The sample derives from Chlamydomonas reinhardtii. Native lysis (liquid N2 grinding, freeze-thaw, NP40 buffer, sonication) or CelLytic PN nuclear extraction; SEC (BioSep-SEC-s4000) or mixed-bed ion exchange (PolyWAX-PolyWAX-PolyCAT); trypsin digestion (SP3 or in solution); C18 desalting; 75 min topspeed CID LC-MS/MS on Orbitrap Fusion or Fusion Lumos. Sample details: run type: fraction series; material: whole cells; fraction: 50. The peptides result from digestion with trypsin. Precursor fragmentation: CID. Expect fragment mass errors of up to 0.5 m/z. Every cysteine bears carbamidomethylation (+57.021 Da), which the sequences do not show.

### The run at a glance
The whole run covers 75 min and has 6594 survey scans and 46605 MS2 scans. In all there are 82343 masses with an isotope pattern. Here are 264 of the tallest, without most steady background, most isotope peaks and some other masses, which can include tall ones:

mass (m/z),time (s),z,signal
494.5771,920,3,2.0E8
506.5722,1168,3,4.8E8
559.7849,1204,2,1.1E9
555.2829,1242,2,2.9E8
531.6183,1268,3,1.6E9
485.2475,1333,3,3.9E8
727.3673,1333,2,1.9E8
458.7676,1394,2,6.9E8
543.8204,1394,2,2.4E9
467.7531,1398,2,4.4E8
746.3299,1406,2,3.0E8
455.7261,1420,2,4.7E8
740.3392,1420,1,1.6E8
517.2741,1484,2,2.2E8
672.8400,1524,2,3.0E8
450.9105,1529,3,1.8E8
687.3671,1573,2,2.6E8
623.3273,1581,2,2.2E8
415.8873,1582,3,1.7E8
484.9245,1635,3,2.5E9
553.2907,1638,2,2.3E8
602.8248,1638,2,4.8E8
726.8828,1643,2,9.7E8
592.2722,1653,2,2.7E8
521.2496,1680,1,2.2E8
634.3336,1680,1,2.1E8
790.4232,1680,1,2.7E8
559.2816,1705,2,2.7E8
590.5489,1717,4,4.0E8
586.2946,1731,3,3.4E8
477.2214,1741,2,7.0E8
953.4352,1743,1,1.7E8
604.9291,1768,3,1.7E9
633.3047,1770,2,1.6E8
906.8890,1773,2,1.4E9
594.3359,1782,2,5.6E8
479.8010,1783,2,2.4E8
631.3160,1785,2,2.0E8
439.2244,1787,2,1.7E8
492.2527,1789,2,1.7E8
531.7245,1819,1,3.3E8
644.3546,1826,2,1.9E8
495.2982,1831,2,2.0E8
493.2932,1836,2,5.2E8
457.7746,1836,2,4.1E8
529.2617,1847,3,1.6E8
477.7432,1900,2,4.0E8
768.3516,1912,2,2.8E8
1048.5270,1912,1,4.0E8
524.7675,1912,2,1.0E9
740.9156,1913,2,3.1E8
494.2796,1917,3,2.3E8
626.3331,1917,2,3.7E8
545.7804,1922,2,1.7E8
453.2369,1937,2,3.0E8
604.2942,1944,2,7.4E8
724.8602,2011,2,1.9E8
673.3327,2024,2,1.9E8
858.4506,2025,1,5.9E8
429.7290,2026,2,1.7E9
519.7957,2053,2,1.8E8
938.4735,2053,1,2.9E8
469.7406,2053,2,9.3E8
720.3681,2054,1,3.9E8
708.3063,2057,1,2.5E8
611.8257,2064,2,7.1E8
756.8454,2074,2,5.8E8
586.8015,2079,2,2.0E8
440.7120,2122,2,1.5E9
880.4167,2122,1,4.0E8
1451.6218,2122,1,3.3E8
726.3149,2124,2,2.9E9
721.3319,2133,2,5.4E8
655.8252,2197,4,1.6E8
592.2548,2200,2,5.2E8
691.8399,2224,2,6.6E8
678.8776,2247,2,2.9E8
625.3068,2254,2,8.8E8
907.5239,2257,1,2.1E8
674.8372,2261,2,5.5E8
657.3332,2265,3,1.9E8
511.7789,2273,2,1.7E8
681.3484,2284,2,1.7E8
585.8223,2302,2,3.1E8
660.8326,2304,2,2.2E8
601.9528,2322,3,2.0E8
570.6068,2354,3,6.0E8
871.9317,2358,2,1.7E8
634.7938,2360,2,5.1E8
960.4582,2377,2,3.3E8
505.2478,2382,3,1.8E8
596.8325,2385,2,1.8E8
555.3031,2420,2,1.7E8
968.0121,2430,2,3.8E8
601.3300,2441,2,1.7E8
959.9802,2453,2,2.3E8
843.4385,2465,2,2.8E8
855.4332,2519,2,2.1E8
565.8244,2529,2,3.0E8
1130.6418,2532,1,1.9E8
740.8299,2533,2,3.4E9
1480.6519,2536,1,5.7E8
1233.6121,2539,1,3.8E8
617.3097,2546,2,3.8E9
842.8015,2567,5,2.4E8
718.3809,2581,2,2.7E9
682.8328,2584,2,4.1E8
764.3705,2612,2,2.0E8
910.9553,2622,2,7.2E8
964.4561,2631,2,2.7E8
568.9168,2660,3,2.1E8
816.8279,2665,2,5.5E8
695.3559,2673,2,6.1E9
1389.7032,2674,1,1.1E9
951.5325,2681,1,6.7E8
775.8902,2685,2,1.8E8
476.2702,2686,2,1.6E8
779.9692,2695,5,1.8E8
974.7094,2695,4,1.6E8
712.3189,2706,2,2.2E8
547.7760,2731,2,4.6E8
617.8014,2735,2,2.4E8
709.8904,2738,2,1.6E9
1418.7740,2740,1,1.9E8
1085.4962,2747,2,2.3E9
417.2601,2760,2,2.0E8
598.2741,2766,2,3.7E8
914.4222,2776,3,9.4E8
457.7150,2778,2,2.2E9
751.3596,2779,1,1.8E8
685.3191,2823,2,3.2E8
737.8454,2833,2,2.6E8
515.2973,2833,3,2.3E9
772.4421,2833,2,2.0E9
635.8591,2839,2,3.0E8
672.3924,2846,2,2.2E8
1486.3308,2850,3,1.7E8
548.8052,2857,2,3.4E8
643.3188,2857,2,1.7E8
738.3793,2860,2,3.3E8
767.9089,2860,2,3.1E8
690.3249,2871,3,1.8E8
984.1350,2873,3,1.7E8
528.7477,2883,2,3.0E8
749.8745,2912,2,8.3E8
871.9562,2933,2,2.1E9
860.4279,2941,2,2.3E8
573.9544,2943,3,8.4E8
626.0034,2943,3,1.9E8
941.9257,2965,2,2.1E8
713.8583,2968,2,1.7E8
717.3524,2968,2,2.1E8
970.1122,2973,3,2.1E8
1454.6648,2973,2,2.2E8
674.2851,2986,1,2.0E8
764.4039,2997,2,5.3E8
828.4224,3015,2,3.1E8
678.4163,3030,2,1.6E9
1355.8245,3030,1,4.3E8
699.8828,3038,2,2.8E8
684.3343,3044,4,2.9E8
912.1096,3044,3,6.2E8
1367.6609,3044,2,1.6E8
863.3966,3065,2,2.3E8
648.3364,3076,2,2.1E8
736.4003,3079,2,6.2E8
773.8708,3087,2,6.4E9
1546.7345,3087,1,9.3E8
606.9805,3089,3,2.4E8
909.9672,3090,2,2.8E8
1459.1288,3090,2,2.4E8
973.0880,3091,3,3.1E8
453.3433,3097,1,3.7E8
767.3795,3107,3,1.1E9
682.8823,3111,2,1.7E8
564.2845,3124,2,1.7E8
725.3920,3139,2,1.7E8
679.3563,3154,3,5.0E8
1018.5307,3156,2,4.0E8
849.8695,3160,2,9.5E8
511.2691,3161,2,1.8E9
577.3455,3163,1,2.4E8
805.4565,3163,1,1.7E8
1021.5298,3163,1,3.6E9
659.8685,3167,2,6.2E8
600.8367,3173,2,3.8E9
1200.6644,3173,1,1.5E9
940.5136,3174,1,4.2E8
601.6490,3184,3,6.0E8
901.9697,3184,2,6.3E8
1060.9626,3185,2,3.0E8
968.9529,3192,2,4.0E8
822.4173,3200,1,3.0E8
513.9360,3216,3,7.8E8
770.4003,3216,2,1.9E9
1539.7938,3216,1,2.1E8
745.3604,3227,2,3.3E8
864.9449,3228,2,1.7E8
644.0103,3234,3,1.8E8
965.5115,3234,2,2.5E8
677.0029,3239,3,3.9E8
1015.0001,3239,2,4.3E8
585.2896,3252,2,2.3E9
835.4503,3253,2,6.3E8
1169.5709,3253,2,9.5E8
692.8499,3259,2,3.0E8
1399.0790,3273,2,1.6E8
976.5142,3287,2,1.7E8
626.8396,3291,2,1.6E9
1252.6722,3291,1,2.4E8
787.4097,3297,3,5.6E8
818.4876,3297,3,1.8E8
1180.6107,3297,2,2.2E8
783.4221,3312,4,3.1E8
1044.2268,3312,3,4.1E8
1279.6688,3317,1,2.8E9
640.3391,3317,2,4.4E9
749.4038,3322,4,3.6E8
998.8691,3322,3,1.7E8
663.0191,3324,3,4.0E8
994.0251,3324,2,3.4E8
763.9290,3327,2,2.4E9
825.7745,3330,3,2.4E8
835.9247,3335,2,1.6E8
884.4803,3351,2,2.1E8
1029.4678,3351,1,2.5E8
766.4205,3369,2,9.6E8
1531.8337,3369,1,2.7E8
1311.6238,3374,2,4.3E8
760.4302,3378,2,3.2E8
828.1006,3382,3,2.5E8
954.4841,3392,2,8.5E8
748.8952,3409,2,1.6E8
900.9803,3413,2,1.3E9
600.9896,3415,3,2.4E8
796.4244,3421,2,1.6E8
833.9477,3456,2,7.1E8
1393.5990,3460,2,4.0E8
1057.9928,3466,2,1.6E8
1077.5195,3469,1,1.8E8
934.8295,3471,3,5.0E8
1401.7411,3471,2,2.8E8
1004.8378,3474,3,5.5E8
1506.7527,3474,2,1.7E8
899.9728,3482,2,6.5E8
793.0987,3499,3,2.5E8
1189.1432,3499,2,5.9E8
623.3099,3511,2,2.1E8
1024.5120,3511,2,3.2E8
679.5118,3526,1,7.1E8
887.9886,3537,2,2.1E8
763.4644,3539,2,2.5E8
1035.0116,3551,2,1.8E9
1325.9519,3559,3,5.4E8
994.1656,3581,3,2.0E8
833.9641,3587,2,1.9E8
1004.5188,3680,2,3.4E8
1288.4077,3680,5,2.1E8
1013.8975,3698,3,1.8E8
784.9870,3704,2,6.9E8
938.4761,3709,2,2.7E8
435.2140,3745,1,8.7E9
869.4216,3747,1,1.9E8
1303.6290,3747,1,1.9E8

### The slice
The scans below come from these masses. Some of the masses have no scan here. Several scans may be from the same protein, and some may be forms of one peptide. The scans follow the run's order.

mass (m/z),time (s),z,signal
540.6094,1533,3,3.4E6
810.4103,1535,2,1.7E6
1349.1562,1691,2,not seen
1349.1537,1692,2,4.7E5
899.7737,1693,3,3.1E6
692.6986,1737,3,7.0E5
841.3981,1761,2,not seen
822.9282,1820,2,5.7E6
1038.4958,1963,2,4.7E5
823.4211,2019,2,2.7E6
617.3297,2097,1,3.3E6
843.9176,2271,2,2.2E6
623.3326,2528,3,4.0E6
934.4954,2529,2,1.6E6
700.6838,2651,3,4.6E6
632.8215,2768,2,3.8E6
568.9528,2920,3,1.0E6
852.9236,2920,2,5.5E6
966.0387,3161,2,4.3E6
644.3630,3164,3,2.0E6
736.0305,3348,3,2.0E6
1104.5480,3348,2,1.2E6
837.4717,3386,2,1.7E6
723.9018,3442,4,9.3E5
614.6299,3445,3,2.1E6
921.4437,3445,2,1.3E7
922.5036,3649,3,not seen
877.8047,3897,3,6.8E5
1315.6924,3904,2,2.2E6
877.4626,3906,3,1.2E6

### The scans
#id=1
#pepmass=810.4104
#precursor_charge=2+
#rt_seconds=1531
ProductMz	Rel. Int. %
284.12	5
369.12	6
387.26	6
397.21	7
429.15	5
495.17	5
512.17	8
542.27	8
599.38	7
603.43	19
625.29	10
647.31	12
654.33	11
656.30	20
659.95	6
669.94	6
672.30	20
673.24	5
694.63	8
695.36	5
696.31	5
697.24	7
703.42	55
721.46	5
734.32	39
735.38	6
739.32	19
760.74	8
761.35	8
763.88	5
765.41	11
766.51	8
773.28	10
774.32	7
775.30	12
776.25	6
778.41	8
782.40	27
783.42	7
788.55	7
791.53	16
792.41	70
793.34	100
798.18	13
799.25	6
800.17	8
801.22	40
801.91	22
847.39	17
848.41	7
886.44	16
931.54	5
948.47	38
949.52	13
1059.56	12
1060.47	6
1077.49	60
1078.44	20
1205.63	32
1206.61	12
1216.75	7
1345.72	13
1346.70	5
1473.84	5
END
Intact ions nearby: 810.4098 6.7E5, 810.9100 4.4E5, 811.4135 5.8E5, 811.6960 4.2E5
Peak labels: 647.31: y5, 734.32: y6 +S, 847.39: y7 +L, 948.47: y8 +T, 1077.49: y9 +E, 1205.63: y10 +K, 603.43: y10^2, 659.95: y11^2 +I, 703.42: y12^2 +S, 672.30: b6, 773.28: b7 +T, 886.44: b8 +L, 1345.72: b12, 1473.84: b13 +Q, 931.54: y8-NH3, 284.12: b3-H2O, 397.21: b4-H2O, 654.33: b6-H2O, 1059.56: a10 or y9-H2O, 801.22: prec-H2O^2, 673.24: b6 M+1, 735.38: y6 M+1, 848.41: y7 M+1, 949.52: y8 M+1, 1078.44: y9 M+1, 1206.61: y10 M+1, 1346.70: b12 M+1
Candidates: {"VDSIKETLSNEEQK": "confident"}
Source protein: Uncharacterized protein (CHLRE_07g339150v5, A8ITH8)

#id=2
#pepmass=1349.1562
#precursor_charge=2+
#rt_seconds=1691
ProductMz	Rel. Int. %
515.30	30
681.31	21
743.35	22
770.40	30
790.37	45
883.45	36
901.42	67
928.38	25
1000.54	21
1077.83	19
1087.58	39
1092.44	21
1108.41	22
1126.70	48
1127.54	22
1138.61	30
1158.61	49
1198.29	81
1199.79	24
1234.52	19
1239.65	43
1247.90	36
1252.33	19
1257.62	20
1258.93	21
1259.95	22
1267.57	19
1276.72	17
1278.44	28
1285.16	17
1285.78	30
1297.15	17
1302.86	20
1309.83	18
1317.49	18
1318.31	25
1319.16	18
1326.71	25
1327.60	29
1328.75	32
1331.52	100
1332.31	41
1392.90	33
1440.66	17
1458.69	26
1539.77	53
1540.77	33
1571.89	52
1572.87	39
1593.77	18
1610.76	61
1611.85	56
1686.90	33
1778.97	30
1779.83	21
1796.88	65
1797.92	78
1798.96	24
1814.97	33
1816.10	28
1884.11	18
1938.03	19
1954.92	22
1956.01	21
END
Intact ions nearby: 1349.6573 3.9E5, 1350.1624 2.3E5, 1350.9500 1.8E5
Peak labels: 515.30: y5, 743.35: y8 +GGN, 901.42: y10 +SA, 1000.54: y11 +V, 1087.58: y12 +S, 1158.61: y13 +A, 1257.62: y14 +V, 1458.69: y16 +SN, 1571.89: y17 +L, 1686.90: y18 +D, 1814.97: y19 +K, 1077.83: y22^2 +HSD, 1278.44: y26^2, 681.31: b7, 883.45: b9 +SD, 1126.70: b11 +KD, 1239.65: b12 +L, 1326.71: b13 +S, 1440.66: b14 +N, 1539.77: b15 +V, 770.40: b15^2, 1610.76: b16 +A, 1796.88: b18 +SV, 1954.92: b20 +SA, 1198.29: b25^2, 1247.90: b26^2 +V, 1108.41: b11-H2O, 1593.77: b16-NH3, 1938.03: b20-NH3, 1127.54: b11 M+1, 1540.77: b15 M+1, 1572.87: y17 M+1, 1611.85: b16 M+1, 1816.10: y19 M+1, 1956.01: b20 M+1
Candidates: {"AASSQVHSDKDLSNVASVSAGGNPDVGK": "confident"}
Source protein: Uncharacterized protein (CHLRE_07g339150v5, A8ITH8)

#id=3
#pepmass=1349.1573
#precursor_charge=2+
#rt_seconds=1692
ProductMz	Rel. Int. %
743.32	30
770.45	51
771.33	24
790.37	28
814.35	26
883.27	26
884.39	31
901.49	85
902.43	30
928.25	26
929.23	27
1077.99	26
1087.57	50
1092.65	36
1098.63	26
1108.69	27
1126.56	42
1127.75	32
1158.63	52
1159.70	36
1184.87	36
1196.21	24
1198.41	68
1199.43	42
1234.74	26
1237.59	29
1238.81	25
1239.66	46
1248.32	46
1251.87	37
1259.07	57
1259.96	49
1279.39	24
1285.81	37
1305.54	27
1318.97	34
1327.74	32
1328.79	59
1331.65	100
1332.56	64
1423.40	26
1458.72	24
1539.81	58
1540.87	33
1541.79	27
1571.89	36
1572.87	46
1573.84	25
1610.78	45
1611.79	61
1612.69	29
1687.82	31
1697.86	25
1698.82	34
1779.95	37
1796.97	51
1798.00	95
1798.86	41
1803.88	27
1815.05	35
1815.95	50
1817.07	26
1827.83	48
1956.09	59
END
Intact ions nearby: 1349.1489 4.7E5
Same precursor as scan 2 and at about the same time. Shared peaks include that scan's y8, y10, y12, y13, y16, y17, y19 and y22^2.
Peak labels: 743.32: y8, 814.35: y9 +A, 901.49: y10 +S, 1087.57: y12 +SV, 1158.63: y13 +A, 1458.72: y16 +SNV, 1571.89: y17 +L, 1815.05: y19 +KD, 1077.99: y22^2 +HSD, 1234.74: y25^2 +SQV, 1126.56: b11, 1239.66: b12 +L, 1539.81: b15 +SNV, 770.45: b15^2, 1610.78: b16 +A, 1697.86: b17 +S, 1796.97: b18 +V, 1108.69: b11-H2O, 1098.63: a11, 902.43: y10 M+1, 1127.75: b11 M+1, 1159.70: y13 M+1, 1540.87: b15 M+1
Candidates: {"AASSQVHSDKDLSNVASVSAGGNPDVGK": "fairly confident"}
Source protein: Uncharacterized protein (CHLRE_07g339150v5, A8ITH8)

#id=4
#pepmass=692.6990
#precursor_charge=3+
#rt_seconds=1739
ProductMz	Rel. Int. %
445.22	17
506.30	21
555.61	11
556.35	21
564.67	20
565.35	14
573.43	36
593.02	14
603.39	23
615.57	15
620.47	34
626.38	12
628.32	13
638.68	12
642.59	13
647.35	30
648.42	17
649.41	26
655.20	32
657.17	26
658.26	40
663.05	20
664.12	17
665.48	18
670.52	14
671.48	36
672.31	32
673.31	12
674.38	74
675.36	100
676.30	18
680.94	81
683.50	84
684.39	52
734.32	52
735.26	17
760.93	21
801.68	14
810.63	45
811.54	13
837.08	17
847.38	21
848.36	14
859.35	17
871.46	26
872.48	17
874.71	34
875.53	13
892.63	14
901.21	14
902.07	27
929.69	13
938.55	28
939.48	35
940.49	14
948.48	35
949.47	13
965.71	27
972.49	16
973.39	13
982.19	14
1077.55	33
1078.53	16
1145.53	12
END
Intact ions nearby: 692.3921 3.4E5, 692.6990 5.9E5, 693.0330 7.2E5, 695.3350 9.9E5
Relative to scan 1, the neutral mass is about 456.27 Da heavier. Recurring here: that scan's y5, y6, y7, y8, y9 and y10^2.
Peak labels: 647.35: y5, 734.32: y6 +S, 847.38: y7 +L, 948.48: y8 +T, 1077.55: y9 +E, 603.39: y10^2 +K, 760.93: y13^2 +DSI, 810.63: y14^2 +V, 874.71: y15^2 +K, 938.55: y16^2 +Q, 982.19: y17^2 +S, 655.20: y17^3, 556.35: b5, 671.48: b6 +D, 871.46: b8 +SI, 615.57: b11^2 +KET, 837.08: b15^2, 965.71: b17^2 +EQ, 663.05: b12-H2O^2, 892.63: b16-H2O^2, 735.26: y6 M+1, 848.36: y7 M+1, 872.48: b8 M+1, 949.47: y8 M+1, 1078.53: y9 M+1
Candidates: {"LSQKVDSIKETLSNEEQK": "confident"}
Source protein: Uncharacterized protein (CHLRE_07g339150v5, A8ITH8)

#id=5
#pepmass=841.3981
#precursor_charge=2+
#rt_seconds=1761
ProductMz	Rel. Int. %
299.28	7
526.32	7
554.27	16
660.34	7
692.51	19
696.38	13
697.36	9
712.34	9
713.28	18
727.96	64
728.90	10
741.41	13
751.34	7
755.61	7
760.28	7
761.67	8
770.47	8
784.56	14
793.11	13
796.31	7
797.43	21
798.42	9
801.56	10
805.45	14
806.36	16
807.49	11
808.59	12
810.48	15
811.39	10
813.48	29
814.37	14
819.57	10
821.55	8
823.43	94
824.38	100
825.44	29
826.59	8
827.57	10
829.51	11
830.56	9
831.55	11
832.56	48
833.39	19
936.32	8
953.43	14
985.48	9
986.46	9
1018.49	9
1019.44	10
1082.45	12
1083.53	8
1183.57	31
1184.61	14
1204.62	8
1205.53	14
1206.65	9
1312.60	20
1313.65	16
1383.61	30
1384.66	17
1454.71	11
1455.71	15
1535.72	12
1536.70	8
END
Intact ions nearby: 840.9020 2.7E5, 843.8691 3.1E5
Peak labels: 696.38: y5, 825.44: y6 +E, 953.43: y7 +Q, 1082.45: y8 +E, 1183.57: y9 +T, 1312.60: y10 +E, 1383.61: y11 +A, 692.51: y11^2, 1454.71: y12 +A, 727.96: y12^2, 784.56: y13^2 +L, 299.28: b3 +NLA, 1535.72: b13, 712.34: b7-NH3, 832.56: prec-H2O^2, 826.59: y6 M+1, 1083.53: y8 M+1, 1184.61: y9 M+1, 1313.65: y10 M+1, 1384.66: y11 M+1, 1536.70: b13 M+1
Candidates: {"NLAAETEQEYEKEK": "confident"}
Source protein: Uncharacterized protein (CHLRE_07g339150v5, A8ITH8)

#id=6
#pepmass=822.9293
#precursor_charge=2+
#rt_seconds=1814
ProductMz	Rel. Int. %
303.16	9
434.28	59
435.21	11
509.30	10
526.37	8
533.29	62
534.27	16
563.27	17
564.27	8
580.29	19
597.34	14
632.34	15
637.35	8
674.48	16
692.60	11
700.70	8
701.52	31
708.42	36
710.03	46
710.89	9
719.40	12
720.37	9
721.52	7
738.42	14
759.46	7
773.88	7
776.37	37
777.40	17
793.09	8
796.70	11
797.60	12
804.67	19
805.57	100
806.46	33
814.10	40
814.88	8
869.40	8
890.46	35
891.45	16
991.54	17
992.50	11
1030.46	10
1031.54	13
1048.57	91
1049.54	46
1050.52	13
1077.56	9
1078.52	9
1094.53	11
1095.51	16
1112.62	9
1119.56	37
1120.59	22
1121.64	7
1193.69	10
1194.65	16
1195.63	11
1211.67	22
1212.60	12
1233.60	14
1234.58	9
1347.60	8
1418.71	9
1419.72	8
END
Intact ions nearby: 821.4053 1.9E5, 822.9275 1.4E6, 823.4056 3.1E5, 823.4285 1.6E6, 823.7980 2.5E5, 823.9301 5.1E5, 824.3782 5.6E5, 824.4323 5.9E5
Peak labels: 303.16: y2 +QR, 434.28: y3 +M, 533.29: y4 +V, 632.34: y5 +V, 719.40: y6 +S, 776.37: y7 +G, 890.46: y8 +N, 991.54: y9 +T, 1048.57: y10 +G, 1119.56: y11 +A, 1233.60: y12 +N, 1347.60: y13 +N, 674.48: y13^2, 1418.71: y14 +A, 710.03: y14^2, 526.37: b5, 597.34: b6 +A, 869.40: b9 +GTN, 1112.62: b12 +GSV, 1211.67: b13 +V, 759.46: y7-NH3, 1031.54: y10-NH3, 509.30: b5-NH3, 580.29: b6-NH3, 637.35: b7-NH3, 738.42: b8-NH3, 1094.53: b12-H2O, 1095.51: b12-NH3, 1193.69: b13-H2O, 1194.65: b13-NH3, 814.10: prec-H2O^2, 435.21: y3 M+1, 534.27: y4 M+1, 777.40: y7 M+1, 891.45: y8 M+1, 992.50: y9 M+1, 1049.54: y10 M+1, 1120.59: y11 M+1, 1195.63: b13-NH3 M+1, 1212.60: b13 M+1, 1234.58: y12 M+1, 1419.72: y14 M+1
Candidates: {"LIANNAGTNGSVVMQR": "confident"}
Source protein: Uncharacterized protein (CHLRE_07g339150v5, A8ITH8)

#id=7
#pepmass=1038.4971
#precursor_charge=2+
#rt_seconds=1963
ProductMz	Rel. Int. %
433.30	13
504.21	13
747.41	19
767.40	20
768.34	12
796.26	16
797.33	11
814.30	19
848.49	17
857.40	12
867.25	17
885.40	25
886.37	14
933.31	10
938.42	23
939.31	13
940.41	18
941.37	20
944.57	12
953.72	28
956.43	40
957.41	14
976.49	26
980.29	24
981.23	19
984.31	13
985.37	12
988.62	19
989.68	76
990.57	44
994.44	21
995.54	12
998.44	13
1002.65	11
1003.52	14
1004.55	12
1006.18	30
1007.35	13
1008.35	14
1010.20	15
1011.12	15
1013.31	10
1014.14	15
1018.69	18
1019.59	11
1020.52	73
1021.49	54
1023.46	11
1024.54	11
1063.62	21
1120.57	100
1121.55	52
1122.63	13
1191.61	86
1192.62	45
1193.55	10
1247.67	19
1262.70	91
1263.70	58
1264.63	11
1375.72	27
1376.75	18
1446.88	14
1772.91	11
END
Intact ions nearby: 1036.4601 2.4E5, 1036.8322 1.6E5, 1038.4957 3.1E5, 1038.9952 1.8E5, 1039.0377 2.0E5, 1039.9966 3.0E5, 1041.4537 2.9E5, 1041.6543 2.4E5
Peak labels: 433.30: y5, 504.21: y6 +A, 747.41: y9 +GSV, 848.49: y10 +T, 976.49: y11 +Q, 1063.62: y12 +S, 1120.57: y13 +G, 1191.61: y14 +A, 1262.70: y15 +A, 1375.72: y16 +L, 1446.88: y17 +A, 953.72: y22^2, 814.30: b9, 885.40: b10 +A, 956.43: b11 +A, 1013.31: b12 +G, 796.26: b9-H2O, 938.42: b11-H2O, 857.40: a10, 886.37: b10 M+1, 939.31: b11-H2O M+1, 957.41: b11 M+1, 1121.55: y13 M+1, 1192.62: y14 M+1, 1263.70: y15 M+1, 1376.75: y16 M+1
Candidates: {"AVGGDDDALAAGSQTGSVAGAASK": "confident"}
Source protein: Uncharacterized protein (CHLRE_07g347800v5, A0A2K3DL47)

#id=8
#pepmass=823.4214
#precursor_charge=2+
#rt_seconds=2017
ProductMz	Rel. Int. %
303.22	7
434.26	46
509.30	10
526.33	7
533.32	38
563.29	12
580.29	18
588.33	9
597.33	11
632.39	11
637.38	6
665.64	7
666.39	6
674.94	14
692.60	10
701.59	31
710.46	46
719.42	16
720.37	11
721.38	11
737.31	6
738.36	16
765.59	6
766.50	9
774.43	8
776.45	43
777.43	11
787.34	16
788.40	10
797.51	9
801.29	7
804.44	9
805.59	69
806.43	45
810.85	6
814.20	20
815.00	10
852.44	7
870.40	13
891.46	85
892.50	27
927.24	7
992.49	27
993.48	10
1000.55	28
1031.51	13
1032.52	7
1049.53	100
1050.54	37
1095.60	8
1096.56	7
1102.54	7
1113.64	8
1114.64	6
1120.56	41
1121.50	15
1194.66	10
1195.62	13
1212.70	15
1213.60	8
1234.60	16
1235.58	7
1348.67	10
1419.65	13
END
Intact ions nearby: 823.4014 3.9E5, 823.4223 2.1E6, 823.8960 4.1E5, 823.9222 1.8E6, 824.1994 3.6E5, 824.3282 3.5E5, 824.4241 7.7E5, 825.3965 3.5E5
Relative to scan 6, the neutral mass is about 0.98 Da heavier. The peaks in common include scan 6's y2, y3, y4, y5, y6, y7, y13^2 and y14^2.
Peak labels: 303.22: y2 +QR, 434.26: y3 +M, 533.32: y4 +V, 632.39: y5 +V, 719.42: y6 +S, 776.45: y7 +G, 891.46: y8 +N(+0.98), 992.49: y9 +T, 1049.53: y10 +G, 1120.56: y11 +A, 1234.60: y12 +N, 1348.67: y13 +N, 674.94: y13^2, 1419.65: y14 +A, 710.46: y14^2, 526.33: b5, 597.33: b6 +A, 870.40: b9 +GTN(+0.98), 1113.64: b12 +GSV, 1212.70: b13 +V, 1031.51: y10-H2O, 1102.54: y11-H2O, 509.30: b5-NH3, 580.29: b6-NH3, 637.38: b7-NH3, 737.31: b8-H2O, 738.36: b8-NH3, 852.44: b9-H2O, 1095.60: b12-H2O, 1194.66: b13-H2O, 1195.62: b13-NH3, 777.43: y7 M+1, 892.50: y8 M+1, 993.48: y9 M+1, 1050.54: y10 M+1, 1114.64: b12 M+1, 1121.50: y11 M+1, 1213.60: b13 M+1, 1235.58: y12 M+1
Candidates: {"LIANNAGTN(+0.98)GSVVMQR": "confident"}
Source protein: Uncharacterized protein (CHLRE_07g339150v5, A8ITH8)

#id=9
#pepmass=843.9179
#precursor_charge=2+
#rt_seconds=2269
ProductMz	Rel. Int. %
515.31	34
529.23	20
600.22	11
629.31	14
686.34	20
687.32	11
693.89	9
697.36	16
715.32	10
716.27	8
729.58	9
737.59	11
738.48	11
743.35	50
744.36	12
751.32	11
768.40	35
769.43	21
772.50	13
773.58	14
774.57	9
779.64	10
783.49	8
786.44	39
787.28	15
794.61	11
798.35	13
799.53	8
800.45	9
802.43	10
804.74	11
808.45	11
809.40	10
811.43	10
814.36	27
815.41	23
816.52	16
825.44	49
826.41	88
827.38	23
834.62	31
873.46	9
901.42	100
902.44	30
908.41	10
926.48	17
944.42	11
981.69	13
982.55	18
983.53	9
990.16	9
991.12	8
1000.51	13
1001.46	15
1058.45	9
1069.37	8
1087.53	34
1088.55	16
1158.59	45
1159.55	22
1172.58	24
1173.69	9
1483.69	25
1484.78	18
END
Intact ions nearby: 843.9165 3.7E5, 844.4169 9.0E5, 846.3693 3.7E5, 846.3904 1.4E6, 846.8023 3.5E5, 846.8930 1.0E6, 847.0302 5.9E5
Against scan 2, this peptide measures about 1010.48 Da lighter. The peaks in common include that scan's y5, y8, y10, y11, y12 and y13. Moved by the same mass: that scan's b15 to 529.23 (b5 here), b16 to 600.22 (b6 here), b20 to 944.42 (b10 here).
Peak labels: 515.31: y5, 629.31: y6 +N, 686.34: y7 +G, 743.35: y8 +G, 814.36: y9 +A, 901.42: y10 +S, 1000.51: y11 +V, 1087.53: y12 +S, 1158.59: y13 +A, 529.23: b5, 600.22: b6 +A, 687.32: b7 +S, 873.46: b9 +VS, 944.42: b10 +A, 1001.46: b11 +G, 1058.45: b12 +G, 1172.58: b13 +N, 1483.69: b16 +PDV, 768.40: b8-H2O, 926.48: b10-H2O, 786.44: b8 or y17^2, 834.62: prec-H2O^2, 744.36: y8 M+1, 902.44: y10 M+1, 1088.55: y12 M+1, 1159.55: y13 M+1, 1173.69: b13 M+1, 1484.78: b16 M+1
Candidates: {"DLSNVASVSAGGNPDVGK": "confident"}
Source protein: Uncharacterized protein (CHLRE_07g339150v5, A8ITH8)

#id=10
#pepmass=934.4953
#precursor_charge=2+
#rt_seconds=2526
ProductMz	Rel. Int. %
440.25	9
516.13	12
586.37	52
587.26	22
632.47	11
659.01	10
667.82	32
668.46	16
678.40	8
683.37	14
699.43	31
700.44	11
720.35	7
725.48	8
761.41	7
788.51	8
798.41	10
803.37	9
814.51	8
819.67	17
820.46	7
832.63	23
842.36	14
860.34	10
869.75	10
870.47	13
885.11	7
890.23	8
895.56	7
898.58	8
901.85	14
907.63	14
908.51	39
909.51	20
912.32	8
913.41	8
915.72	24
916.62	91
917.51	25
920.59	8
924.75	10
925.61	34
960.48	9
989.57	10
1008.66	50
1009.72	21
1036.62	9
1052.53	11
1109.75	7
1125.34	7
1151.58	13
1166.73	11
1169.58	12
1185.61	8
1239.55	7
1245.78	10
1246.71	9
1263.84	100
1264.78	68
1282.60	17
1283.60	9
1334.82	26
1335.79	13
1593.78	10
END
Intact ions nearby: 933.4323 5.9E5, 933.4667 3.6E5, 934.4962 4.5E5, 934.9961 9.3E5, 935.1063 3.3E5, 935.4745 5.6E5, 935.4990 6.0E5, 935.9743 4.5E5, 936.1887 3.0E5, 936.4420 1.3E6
Peak labels: 586.37: y5, 699.43: y6 +L, 798.41: y7 +V, 1008.66: y9 +PL, 1109.75: y10 +T, 1166.73: y11 +G, 1263.84: y12 +P, 632.47: y12^2, 1334.82: y13 +A, 667.82: y13^2, 725.48: y14^2 +D, 819.67: y16^2 +GM, 860.34: b9, 1169.58: b12 +PLV, 1282.60: b13 +L, 1593.78: b16 +PVD, 1245.78: y12-H2O, 516.13: b5-H2O, 842.36: b9-H2O, 1052.53: b11-H2O, 1151.58: b12-H2O, 925.61: prec-H2O^2, 700.44: y6 M+1, 1009.72: y9 M+1, 1264.78: y12 M+1, 1283.60: b13 M+1, 1335.79: y13 M+1
Candidates: {"ETGMDAPGTPLVLPVDKK": "confident"}
Source protein: Glucosamine/galactosamine-6-phosphate isomerase domain-containing protein (CHLRE_08g370650v5, A0A2K3DH97)

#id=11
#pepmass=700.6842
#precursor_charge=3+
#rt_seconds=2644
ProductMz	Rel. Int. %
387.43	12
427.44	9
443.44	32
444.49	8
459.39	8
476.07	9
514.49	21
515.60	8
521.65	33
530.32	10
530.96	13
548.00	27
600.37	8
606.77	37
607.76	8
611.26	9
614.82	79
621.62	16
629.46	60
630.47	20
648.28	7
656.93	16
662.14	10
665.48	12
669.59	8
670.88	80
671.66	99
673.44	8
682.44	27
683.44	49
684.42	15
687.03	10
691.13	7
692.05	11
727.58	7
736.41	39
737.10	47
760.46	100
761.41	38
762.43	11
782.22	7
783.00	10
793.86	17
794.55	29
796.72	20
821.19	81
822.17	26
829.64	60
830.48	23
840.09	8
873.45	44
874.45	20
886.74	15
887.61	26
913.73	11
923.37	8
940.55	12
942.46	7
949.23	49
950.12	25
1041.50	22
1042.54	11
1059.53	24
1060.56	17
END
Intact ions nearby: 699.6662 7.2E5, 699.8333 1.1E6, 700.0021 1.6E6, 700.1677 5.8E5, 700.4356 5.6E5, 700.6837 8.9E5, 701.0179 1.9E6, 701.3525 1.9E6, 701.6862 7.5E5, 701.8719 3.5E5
Peak labels: 443.44: y5, 514.49: y6 +A, 629.46: y7 +D, 760.46: y8 +M, 873.45: y9 +L, 1059.53: y10 +W, 530.32: y10^2, 923.37: y18^2, 782.22: b8, 942.46: b9 +C, 1041.50: b10 +V, 521.65: b10^2, 670.88: b12^2 +WL, 736.41: b13^2 +M, 793.86: b14^2 +D, 829.64: b15^2 +A, 913.73: b17^2 +PA, 949.23: b18^2 +A, 727.58: b13-H2O^2, 444.49: y5 M+1, 515.60: y6 M+1, 630.47: y7 M+1, 761.41: y8 M+1, 1042.54: b10 M+1, 1060.56: y10 M+1
Candidates: {"VRPVEGGSCVWLMDAPAAGK": "confident"}
Source protein: Glucosamine/galactosamine-6-phosphate isomerase domain-containing protein (CHLRE_08g370650v5, A0A2K3DH97)

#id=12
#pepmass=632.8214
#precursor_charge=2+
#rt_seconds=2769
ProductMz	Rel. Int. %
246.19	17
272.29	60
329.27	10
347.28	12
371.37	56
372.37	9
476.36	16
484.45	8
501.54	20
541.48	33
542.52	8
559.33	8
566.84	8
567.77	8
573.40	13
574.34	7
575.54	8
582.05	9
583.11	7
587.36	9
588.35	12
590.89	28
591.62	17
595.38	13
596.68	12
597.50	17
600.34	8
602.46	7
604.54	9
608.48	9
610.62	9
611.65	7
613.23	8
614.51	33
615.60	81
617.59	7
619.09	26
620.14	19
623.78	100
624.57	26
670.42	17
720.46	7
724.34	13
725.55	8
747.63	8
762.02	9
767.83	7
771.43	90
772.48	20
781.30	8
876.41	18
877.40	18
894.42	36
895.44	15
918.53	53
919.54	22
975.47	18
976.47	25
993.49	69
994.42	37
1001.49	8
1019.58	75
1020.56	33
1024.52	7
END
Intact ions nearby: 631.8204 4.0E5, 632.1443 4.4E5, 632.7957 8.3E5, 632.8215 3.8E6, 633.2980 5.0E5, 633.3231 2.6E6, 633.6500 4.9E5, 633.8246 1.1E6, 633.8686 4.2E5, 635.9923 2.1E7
Peak labels: 272.29: y2 +PR, 371.37: y3 +V, 484.45: y4 +L, 541.48: y5 +G, 670.42: y6 +E, 771.43: y7 +T, 918.53: y8 +F, 1019.58: y9 +T, 246.19: b2 +NM, 347.28: b3 +T, 595.38: b5 +FT, 724.34: b6 +E, 781.30: b7 +G, 894.42: b8 +L, 993.49: b9 +V, 876.41: b8-H2O, 975.47: b9-H2O, 976.47: b9-NH3, 623.78: prec-H2O^2, 372.37: y3 M+1, 542.52: y5 M+1, 772.48: y7 M+1, 895.44: b8 M+1, 919.54: y8 M+1, 994.42: b9 M+1, 1020.56: y9 M+1
Candidates: {"NMTFTEGLVPR": "confident"}
Source protein: Glucosamine/galactosamine-6-phosphate isomerase domain-containing protein (CHLRE_08g370650v5, A0A2K3DH97)

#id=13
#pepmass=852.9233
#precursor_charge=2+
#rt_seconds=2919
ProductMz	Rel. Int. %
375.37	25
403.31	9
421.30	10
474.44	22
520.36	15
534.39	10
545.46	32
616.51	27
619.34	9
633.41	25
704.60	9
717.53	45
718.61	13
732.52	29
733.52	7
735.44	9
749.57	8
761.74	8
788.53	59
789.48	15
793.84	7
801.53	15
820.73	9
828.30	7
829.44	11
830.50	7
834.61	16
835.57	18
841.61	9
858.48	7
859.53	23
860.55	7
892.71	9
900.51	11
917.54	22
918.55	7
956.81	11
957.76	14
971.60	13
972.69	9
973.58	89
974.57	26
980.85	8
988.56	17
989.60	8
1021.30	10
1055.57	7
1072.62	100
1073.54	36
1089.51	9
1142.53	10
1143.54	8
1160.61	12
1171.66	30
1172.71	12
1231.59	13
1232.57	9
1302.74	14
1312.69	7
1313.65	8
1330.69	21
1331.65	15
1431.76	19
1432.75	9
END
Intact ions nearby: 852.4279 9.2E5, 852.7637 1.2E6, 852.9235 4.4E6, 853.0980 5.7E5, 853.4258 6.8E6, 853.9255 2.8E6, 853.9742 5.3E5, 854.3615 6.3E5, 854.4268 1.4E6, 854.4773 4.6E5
Peak labels: 375.37: y3 +AER, 474.44: y4 +V, 545.46: y5 +A, 616.51: y6 +A, 717.53: y7 +T, 788.53: y8 +A, 859.53: y9 +A, 973.58: y10 +N, 1072.62: y11 +V, 1171.66: y12 +V, 1302.74: y13 +M, 1431.76: y14 +E, 403.31: b3 +ICE, 534.39: b4 +M, 633.41: b5 +V, 732.52: b6 +V, 917.54: b8 +NA, 988.56: b9 +A, 1089.51: b10 +T, 1160.61: b11 +A, 1231.59: b12 +A, 1330.69: b13 +V, 1055.57: y11-NH3, 829.44: b7-NH3, 900.51: b8-NH3, 971.60: b9-NH3, 1312.69: b13-H2O, 1313.65: b13-NH3, 718.61: y7 M+1, 733.52: b6 M+1, 789.48: y8 M+1, 830.50: b7-NH3 M+1, 860.55: y9 M+1, 918.55: b8 M+1, 972.69: b9-NH3 M+1, 974.57: y10 M+1, 989.60: b9 M+1, 1073.54: y11 M+1, 1172.71: y12 M+1, 1232.57: b12 M+1, 1331.65: b13 M+1, 1432.75: y14 M+1
Candidates: {"ICEMVVNAATAAVAER": "confident"}
Source protein: Glucosamine/galactosamine-6-phosphate isomerase domain-containing protein (CHLRE_08g370650v5, A0A2K3DH97)

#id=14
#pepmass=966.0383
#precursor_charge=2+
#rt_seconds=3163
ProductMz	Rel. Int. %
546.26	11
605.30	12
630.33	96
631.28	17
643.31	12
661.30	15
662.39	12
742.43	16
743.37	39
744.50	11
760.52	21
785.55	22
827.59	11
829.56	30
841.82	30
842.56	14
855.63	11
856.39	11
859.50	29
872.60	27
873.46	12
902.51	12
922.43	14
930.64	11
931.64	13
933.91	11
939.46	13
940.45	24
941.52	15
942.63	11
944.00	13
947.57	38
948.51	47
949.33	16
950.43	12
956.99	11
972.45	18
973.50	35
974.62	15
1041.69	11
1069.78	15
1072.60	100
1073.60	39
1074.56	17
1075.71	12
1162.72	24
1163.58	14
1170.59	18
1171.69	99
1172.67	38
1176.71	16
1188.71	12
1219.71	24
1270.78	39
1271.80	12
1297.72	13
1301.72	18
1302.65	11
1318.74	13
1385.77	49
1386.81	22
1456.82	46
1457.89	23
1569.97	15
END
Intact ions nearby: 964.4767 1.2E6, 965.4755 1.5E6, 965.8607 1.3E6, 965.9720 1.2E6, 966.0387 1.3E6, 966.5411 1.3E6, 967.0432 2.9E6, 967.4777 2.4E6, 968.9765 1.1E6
Peak labels: 630.33: y5, 743.37: y6 +I, 872.60: y7 +E, 973.50: y8 +T, 1072.60: y9 +V, 1171.69: y10 +V, 1270.78: y11 +V, 1385.77: y12 +D, 1456.82: y13 +A, 1569.97: y14 +L, 785.55: y14^2, 546.26: b5, 661.30: b6 +D, 760.52: b7 +V, 859.50: b8 +V, 1188.71: b11 +VTE, 1301.72: b12 +I, 643.31: b6-H2O, 742.43: b7-H2O, 1041.69: b10-H2O, 1170.59: b11-H2O, 956.99: prec-H2O^2, 631.28: y5 M+1, 744.50: y6 M+1, 873.46: y7 M+1, 974.62: y8 M+1, 1073.60: y9 M+1, 1172.67: y10 M+1, 1271.80: y11 M+1, 1302.65: b12 M+1, 1386.81: y12 M+1, 1457.89: y13 M+1
Candidates: {"TFLLADVVVTEIPEKEK": "confident"}
Source protein: Uncharacterized protein (CHLRE_07g339150v5, A8ITH8)

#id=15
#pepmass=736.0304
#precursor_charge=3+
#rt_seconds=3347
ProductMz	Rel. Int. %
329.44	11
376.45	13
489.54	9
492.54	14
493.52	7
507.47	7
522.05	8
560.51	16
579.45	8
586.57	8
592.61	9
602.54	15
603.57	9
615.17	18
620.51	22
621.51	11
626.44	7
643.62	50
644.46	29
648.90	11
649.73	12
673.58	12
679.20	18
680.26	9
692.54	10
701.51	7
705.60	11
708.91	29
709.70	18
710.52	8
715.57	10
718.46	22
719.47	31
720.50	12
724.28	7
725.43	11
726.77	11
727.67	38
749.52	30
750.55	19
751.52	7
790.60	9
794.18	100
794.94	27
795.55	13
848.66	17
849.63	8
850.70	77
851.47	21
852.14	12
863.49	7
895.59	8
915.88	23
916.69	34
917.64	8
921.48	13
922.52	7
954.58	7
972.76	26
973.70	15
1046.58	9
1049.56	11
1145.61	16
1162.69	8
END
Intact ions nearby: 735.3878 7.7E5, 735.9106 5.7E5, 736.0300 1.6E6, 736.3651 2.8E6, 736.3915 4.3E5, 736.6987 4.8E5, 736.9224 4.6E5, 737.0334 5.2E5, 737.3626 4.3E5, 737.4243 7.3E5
Peak labels: 329.44: y3 +PGR, 492.54: y4 +Y, 692.54: y6 +SL, 749.52: y7 +G, 848.66: y8 +V, 522.05: y10^2 +GH, 579.45: y11^2 +D, 615.17: y12^2 +A, 643.62: y13^2 +G, 708.91: y14^2 +M, 794.18: y16^2 +LG, 850.70: y17^2 +L, 972.76: y19^2 +LM, 376.45: b3 +FDL, 507.47: b4 +M, 620.51: b5 +L, 790.60: b7 +LG, 921.48: b8 +M, 1049.56: b10 +GA, 715.57: b6-H2O, 705.60: a6, 602.54: b5-H2O or b12-H2O^2, 621.51: b5 M+1, 750.55: y7 M+1, 849.63: y8 M+1, 922.52: b8 M+1
Candidates: {"FDLMLLGMGADGHVGSLYPGR": "confident"}
Source protein: Glucosamine/galactosamine-6-phosphate isomerase domain-containing protein (CHLRE_08g370650v5, A0A2K3DH97)

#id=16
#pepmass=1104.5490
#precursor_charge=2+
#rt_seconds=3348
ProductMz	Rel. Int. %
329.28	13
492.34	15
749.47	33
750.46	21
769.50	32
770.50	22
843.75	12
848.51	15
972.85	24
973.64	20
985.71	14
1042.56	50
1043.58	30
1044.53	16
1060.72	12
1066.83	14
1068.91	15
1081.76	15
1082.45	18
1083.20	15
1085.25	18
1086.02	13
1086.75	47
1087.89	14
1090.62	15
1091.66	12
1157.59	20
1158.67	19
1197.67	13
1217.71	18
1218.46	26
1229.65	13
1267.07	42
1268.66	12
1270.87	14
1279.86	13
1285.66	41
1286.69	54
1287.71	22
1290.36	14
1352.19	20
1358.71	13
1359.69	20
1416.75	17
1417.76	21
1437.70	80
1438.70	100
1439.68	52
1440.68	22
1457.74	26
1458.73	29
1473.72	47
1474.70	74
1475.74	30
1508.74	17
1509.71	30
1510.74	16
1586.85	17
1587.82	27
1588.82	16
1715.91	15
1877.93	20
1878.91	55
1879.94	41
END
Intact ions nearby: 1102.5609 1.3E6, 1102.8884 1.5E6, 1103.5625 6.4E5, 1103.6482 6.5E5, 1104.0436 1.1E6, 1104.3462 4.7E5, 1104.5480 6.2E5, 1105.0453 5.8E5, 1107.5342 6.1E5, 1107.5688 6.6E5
Peak labels: 329.28: y3 +PGR, 492.34: y4 +Y, 749.47: y7 +GSL, 848.51: y8 +V, 985.71: y9 +H, 1042.56: y10 +G, 1157.59: y11 +D, 1285.66: y13 +GA, 1416.75: y14 +M, 1473.72: y15 +G, 1586.85: y16 +L, 972.85: y19^2 +LML, 1358.71: b13, 1457.74: b14 +V, 1877.93: b18, 1268.66: y13-NH3, 750.46: y7 M+1, 1043.58: y10 M+1, 1458.73: b14 M+1
Candidates: {"FDLMLLGMGADGHVGSLYPGR with an M+2 precursor": "confident"}
Source protein: Glucosamine/galactosamine-6-phosphate isomerase domain-containing protein (CHLRE_08g370650v5, A0A2K3DH97)

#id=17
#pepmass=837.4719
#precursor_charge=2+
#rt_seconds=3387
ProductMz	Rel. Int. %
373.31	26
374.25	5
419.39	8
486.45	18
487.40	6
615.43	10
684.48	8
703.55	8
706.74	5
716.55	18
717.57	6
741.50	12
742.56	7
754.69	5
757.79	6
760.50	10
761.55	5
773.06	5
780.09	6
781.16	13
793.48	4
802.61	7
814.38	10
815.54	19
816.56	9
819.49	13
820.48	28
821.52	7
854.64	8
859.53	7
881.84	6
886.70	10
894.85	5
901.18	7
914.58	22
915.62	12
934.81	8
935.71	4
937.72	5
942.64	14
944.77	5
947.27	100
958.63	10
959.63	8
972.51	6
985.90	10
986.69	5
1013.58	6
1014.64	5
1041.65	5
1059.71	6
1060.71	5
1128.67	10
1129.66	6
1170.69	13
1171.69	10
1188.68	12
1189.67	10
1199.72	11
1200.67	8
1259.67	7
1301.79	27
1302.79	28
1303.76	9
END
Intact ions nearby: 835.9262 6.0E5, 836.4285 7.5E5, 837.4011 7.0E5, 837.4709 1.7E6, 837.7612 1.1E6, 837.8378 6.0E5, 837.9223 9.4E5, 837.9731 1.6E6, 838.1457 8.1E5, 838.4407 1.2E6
Compared with scan 14, this peptide measures about 257.13 Da lighter. Shared peaks include that scan's b7, b8, b11 and b12. Moved by the same mass: scan 14's y5 to 373.31 (y3 here), y6 to 486.45 (y4 here), y7 to 615.43 (y5 here), y8 to 716.55 (y6 here), y9 to 815.54 (y7 here).
Peak labels: 373.31: y3 +PEK, 486.45: y4 +I, 615.43: y5 +E, 716.55: y6 +T, 815.54: y7 +V, 914.58: y8 +V, 1013.58: y9 +V, 1128.67: y10 +D, 1199.72: y11 +A, 760.50: b7, 859.53: b8 +V, 958.63: b9 +V, 1059.71: b10 +T, 1188.68: b11 +E, 1301.79: b12 +I, 1041.65: b10-H2O, 1170.69: b11-H2O, 374.25: y3 M+1, 487.40: y4 M+1, 717.57: y6 M+1, 761.55: b7 M+1, 816.56: y7 M+1, 915.62: y8 M+1, 1014.64: y9 M+1, 1129.66: y10 M+1, 1171.69: b11-H2O M+1, 1189.67: b11 M+1, 1200.67: y11 M+1
Candidates: {"TFLLADVVVTEIPEK": "confident"}
Source protein: Uncharacterized protein (CHLRE_07g339150v5, A8ITH8)

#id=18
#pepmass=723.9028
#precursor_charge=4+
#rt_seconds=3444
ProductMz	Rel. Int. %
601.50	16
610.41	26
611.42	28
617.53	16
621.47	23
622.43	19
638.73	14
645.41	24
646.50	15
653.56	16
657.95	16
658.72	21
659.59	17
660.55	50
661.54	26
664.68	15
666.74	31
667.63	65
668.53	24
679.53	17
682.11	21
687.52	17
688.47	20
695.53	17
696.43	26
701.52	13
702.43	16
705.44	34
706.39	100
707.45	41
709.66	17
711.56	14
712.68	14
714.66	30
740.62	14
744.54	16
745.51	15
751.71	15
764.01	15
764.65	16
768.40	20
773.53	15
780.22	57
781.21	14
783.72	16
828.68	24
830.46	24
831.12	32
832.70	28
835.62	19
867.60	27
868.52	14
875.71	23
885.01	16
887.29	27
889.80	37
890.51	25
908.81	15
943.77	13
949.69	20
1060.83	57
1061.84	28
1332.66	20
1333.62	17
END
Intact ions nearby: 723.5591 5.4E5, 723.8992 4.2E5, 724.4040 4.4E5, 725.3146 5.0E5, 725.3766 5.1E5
Peak labels: 660.55: y6, 773.53: y7 +L, 751.71: y14^2, 780.22: y15^2 +G, 830.46: y16^2 +T, 943.77: y18^2 +IL, 617.53: b11^2, 696.43: b13^2 +TG, 1060.83: b20^2, 661.54: y6 M+1
Candidates: {"KSSYLEDIAILTGGTVVKDELGITLEK": "leaning"}
Source protein: Uncharacterized protein (CHLRE_07g339150v5, A8ITH8), if the peptide is right

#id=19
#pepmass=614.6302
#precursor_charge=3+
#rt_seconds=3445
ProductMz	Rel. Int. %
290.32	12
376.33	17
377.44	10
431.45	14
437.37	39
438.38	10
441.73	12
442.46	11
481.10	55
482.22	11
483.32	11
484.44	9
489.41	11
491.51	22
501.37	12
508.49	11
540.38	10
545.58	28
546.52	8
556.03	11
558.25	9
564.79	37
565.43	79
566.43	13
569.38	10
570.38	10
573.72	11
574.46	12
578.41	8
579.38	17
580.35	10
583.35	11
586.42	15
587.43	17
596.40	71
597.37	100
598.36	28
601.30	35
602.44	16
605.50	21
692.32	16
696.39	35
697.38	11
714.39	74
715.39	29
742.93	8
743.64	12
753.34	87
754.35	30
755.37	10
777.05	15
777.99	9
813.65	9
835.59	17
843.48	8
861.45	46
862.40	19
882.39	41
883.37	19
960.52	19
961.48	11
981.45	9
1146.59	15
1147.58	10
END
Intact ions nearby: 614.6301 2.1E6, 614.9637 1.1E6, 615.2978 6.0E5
Peak labels: 437.37: y3 +FDR, 696.39: y5 +MQ, 753.34: y6 +G, 882.39: y7 +E, 441.73: y7^2, 981.45: y8 +V, 491.51: y8^2, 564.79: y9^2 +F, 835.59: y14^2, 601.30: b6, 714.39: b7 +I, 861.45: b8 +F, 431.45: b8^2, 960.52: b9 +V, 481.10: b9^2, 545.58: b10^2 +E, 1146.59: b11 +G, 573.72: b11^2, 777.05: b14^2 +MQF, 843.48: b8-H2O, 438.38: y3 M+1, 602.44: b6 M+1, 697.38: y5 M+1, 715.39: b7 M+1, 754.35: y6 M+1, 862.40: b8 M+1, 883.37: y7 M+1, 961.48: b9 M+1, 1147.58: b11 M+1
Candidates: {"TAEDALIFVEGMQFDR": "confident"}
Source protein: Uncharacterized protein (CHLRE_07g339150v5, A8ITH8)

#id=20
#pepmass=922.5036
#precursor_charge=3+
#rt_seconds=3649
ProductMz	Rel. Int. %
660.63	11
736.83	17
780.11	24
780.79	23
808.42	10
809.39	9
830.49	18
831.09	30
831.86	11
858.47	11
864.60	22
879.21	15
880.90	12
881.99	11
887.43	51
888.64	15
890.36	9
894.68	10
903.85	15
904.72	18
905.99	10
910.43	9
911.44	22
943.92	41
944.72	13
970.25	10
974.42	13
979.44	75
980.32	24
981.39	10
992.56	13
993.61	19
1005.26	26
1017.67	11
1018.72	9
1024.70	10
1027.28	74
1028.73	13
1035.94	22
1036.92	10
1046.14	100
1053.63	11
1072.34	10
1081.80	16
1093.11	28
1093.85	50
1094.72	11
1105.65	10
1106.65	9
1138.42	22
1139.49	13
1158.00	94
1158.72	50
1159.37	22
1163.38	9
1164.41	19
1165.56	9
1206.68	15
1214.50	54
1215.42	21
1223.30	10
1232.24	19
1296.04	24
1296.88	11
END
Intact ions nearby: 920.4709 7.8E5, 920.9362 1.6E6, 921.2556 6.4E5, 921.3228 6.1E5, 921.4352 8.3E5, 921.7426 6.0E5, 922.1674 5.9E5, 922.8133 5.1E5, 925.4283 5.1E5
Peak labels: 1017.67: y9, 780.11: y15^2, 830.49: y16^2 +T, 887.43: y17^2 +L, 943.92: y18^2 +I, 979.44: y19^2 +A, 1035.94: y20^2 +I, 1093.11: y21^2 +D, 1158.00: y22^2 +E, 1214.50: y23^2 +L, 1296.04: y24^2 +Y, 808.42: b7, 992.56: b9 +AI, 1105.65: b10 +L, 1206.68: b11 +T, 1081.80: b21^2, 1138.42: b22^2 +I
Candidates: {"SSYLEDIAILTGGTVVKDELGITLEK with an M+1 precursor": "confident"}
Source protein: Uncharacterized protein (CHLRE_07g339150v5, A8ITH8)

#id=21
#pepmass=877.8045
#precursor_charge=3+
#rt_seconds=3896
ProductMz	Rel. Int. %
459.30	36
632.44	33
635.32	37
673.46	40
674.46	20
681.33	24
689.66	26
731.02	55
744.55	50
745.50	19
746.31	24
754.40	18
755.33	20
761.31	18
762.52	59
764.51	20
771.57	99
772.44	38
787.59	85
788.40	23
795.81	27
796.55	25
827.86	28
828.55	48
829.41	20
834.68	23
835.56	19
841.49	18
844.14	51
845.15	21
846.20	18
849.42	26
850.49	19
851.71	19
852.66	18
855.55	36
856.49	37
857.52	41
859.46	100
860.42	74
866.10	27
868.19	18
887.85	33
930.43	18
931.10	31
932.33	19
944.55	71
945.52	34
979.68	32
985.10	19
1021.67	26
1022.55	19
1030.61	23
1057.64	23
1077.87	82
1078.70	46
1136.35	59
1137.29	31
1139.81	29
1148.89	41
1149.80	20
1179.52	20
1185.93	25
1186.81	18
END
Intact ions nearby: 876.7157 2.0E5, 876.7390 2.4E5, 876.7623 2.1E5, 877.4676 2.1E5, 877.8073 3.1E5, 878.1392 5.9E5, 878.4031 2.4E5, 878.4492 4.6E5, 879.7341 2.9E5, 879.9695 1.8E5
Peak labels: 459.30: y4, 673.46: y6 +TL, 744.55: y7 +A, 857.52: y8 +L, 1057.64: y10 +EA, 930.43: y17^2, 1148.89: y21^2, 887.85: b16^2, 944.55: b17^2 +L, 1030.61: b19^2 +AT, 1139.81: y21-H2O^2, 754.40: b7-H2O, 1021.67: b19-H2O^2, 674.46: y6 M+1, 745.50: y7 M+1
Candidates: {"GN(+0.98)YPLLIMAEDVEQEALATLVVNK": "leaning", "GNYPLLIMAEDVEQEALATLVVNK with an M+1 precursor": "doubtful"}
The 1 Da shift has two readings: isotope or deamidation.
Source protein: Uncharacterized protein (CHLRE_07g339150v5, A8ITH8)

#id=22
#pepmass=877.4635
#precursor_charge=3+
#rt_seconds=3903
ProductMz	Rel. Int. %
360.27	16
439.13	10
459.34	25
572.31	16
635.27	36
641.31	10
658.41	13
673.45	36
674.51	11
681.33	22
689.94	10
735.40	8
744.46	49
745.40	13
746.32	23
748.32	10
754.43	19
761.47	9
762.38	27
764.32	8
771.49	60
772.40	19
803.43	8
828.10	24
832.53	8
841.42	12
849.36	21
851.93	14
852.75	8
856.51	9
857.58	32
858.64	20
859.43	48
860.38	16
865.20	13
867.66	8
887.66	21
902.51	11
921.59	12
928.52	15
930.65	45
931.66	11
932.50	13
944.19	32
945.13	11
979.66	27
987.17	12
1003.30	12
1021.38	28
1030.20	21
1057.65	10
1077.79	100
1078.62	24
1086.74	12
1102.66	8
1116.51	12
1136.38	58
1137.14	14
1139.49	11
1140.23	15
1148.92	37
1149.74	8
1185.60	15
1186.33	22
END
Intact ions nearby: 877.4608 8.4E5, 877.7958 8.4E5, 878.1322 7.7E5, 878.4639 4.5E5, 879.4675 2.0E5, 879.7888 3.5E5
Peak labels: 360.27: y3 +VNK, 459.34: y4 +V, 572.31: y5 +L, 673.45: y6 +T, 744.46: y7 +A, 857.58: y8 +L, 928.52: y9 +A, 1057.65: y10 +E, 865.20: y16^2, 930.65: y17^2 +M, 987.17: y18^2 +I, 1148.92: y21^2 +PLL, 658.41: b6, 771.49: b7 +I, 902.51: b8 +M, 1102.66: b10 +AE, 851.93: b15^2, 887.66: b16^2 +A, 944.19: b17^2 +L, 979.66: b18^2 +A, 1030.20: b19^2 +T, 1086.74: b20^2 +L, 1136.38: b21^2 +V, 641.31: b6-NH3, 754.43: b7-NH3, 1077.79: b20-H2O^2, 1185.60: b22^2 or y11, 674.51: y6 M+1, 745.40: y7 M+1, 772.40: b7 M+1, 858.64: y8 M+1
Candidates: {"GNYPLLIMAEDVEQEALATLVVNK": "confident"}
Source protein: Uncharacterized protein (CHLRE_07g339150v5, A8ITH8)

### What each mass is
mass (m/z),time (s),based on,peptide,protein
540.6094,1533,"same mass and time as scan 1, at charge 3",VDSIKETLSNEEQK,Uncharacterized protein (A8ITH8)
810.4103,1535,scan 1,VDSIKETLSNEEQK,Uncharacterized protein (A8ITH8)
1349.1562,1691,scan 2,AASSQVHSDKDLSNVASVSAGGNPDVGK,Uncharacterized protein (A8ITH8)
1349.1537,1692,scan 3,AASSQVHSDKDLSNVASVSAGGNPDVGK,Uncharacterized protein (A8ITH8)
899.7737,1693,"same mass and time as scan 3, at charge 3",AASSQVHSDKDLSNVASVSAGGNPDVGK,Uncharacterized protein (A8ITH8)
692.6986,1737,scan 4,LSQKVDSIKETLSNEEQK,Uncharacterized protein (A8ITH8)
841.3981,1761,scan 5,NLAAETEQEYEKEK,Uncharacterized protein (A8ITH8)
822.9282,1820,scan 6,LIANNAGTNGSVVMQR,Uncharacterized protein (A8ITH8)
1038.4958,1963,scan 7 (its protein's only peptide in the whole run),AVGGDDDALAAGSQTGSVAGAASK,Uncharacterized protein (A0A2K3DL47) (rests on one peptide)
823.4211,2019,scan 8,LIANNAGTN(+0.98)GSVVMQR,Uncharacterized protein (A8ITH8)
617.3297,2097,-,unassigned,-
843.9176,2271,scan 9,DLSNVASVSAGGNPDVGK,Uncharacterized protein (A8ITH8)
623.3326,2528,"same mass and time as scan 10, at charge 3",ETGMDAPGTPLVLPVDKK,Glucosamine/galactosamine-6-phosphate isomerase domain-containing protein (A0A2K3DH97)
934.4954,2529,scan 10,ETGMDAPGTPLVLPVDKK,Glucosamine/galactosamine-6-phosphate isomerase domain-containing protein (A0A2K3DH97)
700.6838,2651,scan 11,VRPVEGGSCVWLMDAPAAGK,Glucosamine/galactosamine-6-phosphate isomerase domain-containing protein (A0A2K3DH97)
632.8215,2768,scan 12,NMTFTEGLVPR,Glucosamine/galactosamine-6-phosphate isomerase domain-containing protein (A0A2K3DH97)
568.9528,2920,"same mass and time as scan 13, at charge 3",ICEMVVNAATAAVAER,Glucosamine/galactosamine-6-phosphate isomerase domain-containing protein (A0A2K3DH97)
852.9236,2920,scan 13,ICEMVVNAATAAVAER,Glucosamine/galactosamine-6-phosphate isomerase domain-containing protein (A0A2K3DH97)
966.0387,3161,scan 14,TFLLADVVVTEIPEKEK,Uncharacterized protein (A8ITH8)
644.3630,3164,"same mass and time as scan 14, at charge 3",TFLLADVVVTEIPEKEK,Uncharacterized protein (A8ITH8)
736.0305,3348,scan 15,FDLMLLGMGADGHVGSLYPGR,Glucosamine/galactosamine-6-phosphate isomerase domain-containing protein (A0A2K3DH97)
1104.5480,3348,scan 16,FDLMLLGMGADGHVGSLYPGR with an M+2 precursor,Glucosamine/galactosamine-6-phosphate isomerase domain-containing protein (A0A2K3DH97)
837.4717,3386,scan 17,TFLLADVVVTEIPEK,Uncharacterized protein (A8ITH8)
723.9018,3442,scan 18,KSSYLEDIAILTGGTVVKDELGITLEK (uncertain),"Uncharacterized protein (A8ITH8), if the peptide is right"
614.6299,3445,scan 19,TAEDALIFVEGMQFDR,Uncharacterized protein (A8ITH8)
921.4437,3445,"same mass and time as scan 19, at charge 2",TAEDALIFVEGMQFDR,Uncharacterized protein (A8ITH8)
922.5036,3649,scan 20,SSYLEDIAILTGGTVVKDELGITLEK with an M+1 precursor,Uncharacterized protein (A8ITH8)
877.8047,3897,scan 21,GN(+0.98)YPLLIMAEDVEQEALATLVVNK (uncertain),Uncharacterized protein (A8ITH8)
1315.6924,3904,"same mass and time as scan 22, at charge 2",GNYPLLIMAEDVEQEALATLVVNK,Uncharacterized protein (A8ITH8)
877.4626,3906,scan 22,GNYPLLIMAEDVEQEALATLVVNK,Uncharacterized protein (A8ITH8)

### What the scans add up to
- Scans 1, 2, 3, 4, 5, 6, 8, 9, 14, 17, 19, 20, 21 and 22: 11 peptides of Uncharacterized protein (CHLRE_07g339150v5, A8ITH8). These scans cover residues 164-191, 213-228, 274-297, 317-342, 382-395, 453-470, 486-501 and 548-564 of its 577 residues. Scan 18 may belong here too.
- Scans 10, 11, 12, 13, 15 and 16: 5 peptides of Glucosamine/galactosamine-6-phosphate isomerase domain-containing protein (CHLRE_08g370650v5, A0A2K3DH97). These scans cover residues 94-109, 204-235, 237-254 and 306-325 of its 345 residues.